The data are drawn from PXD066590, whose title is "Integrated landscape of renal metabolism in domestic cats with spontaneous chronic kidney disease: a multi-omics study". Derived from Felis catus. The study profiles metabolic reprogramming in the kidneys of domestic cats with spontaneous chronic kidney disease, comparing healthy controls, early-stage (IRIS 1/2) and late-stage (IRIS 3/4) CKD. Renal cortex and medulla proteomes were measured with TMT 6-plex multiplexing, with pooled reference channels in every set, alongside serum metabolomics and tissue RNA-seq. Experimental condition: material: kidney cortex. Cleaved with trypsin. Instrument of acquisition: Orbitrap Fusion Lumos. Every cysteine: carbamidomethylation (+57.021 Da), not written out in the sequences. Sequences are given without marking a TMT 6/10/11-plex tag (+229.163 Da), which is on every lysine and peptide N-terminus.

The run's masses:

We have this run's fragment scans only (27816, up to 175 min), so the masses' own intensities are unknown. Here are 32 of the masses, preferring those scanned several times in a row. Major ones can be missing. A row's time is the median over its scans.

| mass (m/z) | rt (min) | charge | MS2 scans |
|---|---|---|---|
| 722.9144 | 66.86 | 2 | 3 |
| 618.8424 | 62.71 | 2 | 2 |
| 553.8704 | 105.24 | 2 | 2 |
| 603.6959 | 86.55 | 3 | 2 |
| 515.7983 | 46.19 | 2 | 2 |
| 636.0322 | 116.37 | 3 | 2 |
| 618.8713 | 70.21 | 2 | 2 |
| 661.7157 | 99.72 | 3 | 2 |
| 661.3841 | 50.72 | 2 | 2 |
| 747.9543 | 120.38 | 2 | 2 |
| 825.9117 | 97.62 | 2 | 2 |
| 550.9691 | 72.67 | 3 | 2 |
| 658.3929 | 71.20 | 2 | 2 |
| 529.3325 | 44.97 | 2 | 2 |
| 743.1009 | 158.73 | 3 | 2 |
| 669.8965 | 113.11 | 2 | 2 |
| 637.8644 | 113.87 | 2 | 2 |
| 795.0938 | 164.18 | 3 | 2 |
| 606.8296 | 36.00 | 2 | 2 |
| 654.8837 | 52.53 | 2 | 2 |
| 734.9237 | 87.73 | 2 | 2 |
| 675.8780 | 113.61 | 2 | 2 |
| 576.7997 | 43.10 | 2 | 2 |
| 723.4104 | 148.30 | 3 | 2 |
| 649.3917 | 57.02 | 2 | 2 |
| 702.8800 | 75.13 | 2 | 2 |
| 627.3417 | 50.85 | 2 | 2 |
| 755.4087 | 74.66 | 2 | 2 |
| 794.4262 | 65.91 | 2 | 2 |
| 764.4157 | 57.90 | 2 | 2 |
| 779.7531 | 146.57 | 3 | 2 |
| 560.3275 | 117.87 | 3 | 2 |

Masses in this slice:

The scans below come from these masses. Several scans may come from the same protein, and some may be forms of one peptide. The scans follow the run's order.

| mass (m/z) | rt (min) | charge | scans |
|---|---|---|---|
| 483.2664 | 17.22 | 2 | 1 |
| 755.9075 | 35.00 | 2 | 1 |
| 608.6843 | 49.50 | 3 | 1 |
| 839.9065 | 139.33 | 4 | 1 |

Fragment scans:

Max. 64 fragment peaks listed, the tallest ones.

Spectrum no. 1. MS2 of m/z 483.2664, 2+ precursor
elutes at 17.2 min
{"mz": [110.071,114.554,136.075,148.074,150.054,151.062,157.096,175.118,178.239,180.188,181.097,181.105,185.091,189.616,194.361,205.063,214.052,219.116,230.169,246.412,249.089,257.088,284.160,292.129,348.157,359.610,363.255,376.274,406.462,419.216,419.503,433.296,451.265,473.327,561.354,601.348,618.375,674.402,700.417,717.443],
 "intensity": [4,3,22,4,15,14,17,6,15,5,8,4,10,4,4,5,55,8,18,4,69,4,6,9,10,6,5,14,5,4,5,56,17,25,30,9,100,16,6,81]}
Peptide call: unassigned

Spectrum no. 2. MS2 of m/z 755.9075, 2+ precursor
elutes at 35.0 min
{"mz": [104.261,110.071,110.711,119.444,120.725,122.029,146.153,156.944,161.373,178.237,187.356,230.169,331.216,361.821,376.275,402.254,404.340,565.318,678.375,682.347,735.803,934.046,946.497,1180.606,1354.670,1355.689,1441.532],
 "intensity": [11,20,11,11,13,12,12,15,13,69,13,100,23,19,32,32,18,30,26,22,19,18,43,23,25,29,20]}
Peptide call: TAYGPNGMNK
Match confidence: very high, 98%
Next best: none found
Assignments: 230.169 = tag ion; 331.216 = b1; 376.275 = y1; 402.254 = b2; 565.318 = b3; 678.375 = y4; 946.497 = y7; 1180.606 = y9

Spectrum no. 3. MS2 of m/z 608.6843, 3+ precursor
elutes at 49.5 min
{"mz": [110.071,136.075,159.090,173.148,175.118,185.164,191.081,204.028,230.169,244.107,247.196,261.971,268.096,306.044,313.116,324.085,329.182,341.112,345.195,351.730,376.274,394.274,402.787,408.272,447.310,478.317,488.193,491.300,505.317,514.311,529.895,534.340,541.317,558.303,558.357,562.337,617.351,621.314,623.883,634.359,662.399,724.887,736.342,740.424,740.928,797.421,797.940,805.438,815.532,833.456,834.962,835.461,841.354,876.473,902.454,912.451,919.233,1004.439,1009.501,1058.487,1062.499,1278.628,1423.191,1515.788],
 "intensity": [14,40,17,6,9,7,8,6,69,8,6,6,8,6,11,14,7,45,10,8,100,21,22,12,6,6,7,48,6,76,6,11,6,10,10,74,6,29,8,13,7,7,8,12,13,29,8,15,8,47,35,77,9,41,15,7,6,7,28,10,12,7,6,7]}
Peptide call: DKLPDYEEK
Match confidence: very high, 99%
Next best: none found
Assignments: 136.075 = imm(Y); 230.169 = tag ion; 345.195 = b1; 351.730 = b2++; 376.274 = y1; 408.272 = b3++; 505.317 = y2; 514.311 = b5++; 634.359 = y3; 724.887 = b8++; 740.424 = y8++; 740.928 = y8++ M+1; 797.421 = y4; 815.532 = b3; 912.451 = y5; 1009.501 = y6

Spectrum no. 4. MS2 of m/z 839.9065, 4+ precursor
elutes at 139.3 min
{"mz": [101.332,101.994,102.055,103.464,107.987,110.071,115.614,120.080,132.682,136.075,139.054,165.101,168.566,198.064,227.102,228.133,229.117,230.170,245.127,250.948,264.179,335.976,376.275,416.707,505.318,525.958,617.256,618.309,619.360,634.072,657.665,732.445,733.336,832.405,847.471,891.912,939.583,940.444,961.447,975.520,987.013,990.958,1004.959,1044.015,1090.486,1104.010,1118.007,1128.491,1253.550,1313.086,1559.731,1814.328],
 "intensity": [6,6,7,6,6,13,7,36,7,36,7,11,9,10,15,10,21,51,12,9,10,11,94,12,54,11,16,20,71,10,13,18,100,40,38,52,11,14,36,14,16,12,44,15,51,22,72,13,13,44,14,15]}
Peptide call: MAADDVEEYMIERPEPEFQDLNEK
Match confidence: very high, 99%
Next best: none found
Assignments: 102.055 = imm(E); 120.080 = imm(F); 136.075 = imm(Y); 227.102 = internal PE; 228.133 = internal LN; 229.117 = internal VE; 230.170 = tag ion; 376.275 = y1; 505.318 = y2; 617.256 = internal PEFQD; 618.309 = b4; 619.360 = y3; 732.445 = y4; 733.336 = b5; 832.405 = b6; 847.471 = y5; 891.912 = b13++; 940.444 = b14++; 961.447 = b7; 975.520 = y6; 987.013 = y14++; 1004.959 = b15++; 1044.015 = y15-NH3++; 1090.486 = b8; 1118.007 = b17++; 1253.550 = b9; 1313.086 = b20++

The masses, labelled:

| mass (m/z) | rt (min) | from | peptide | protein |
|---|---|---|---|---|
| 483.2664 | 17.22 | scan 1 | unknown | - |
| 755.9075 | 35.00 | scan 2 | TAYGPNGMNK | CCT8 |
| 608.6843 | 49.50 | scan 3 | DKLPDYEEK | ADI1 |
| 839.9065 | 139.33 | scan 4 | MAADDVEEYMIERPEPEFQDLNEK | PDCD10 |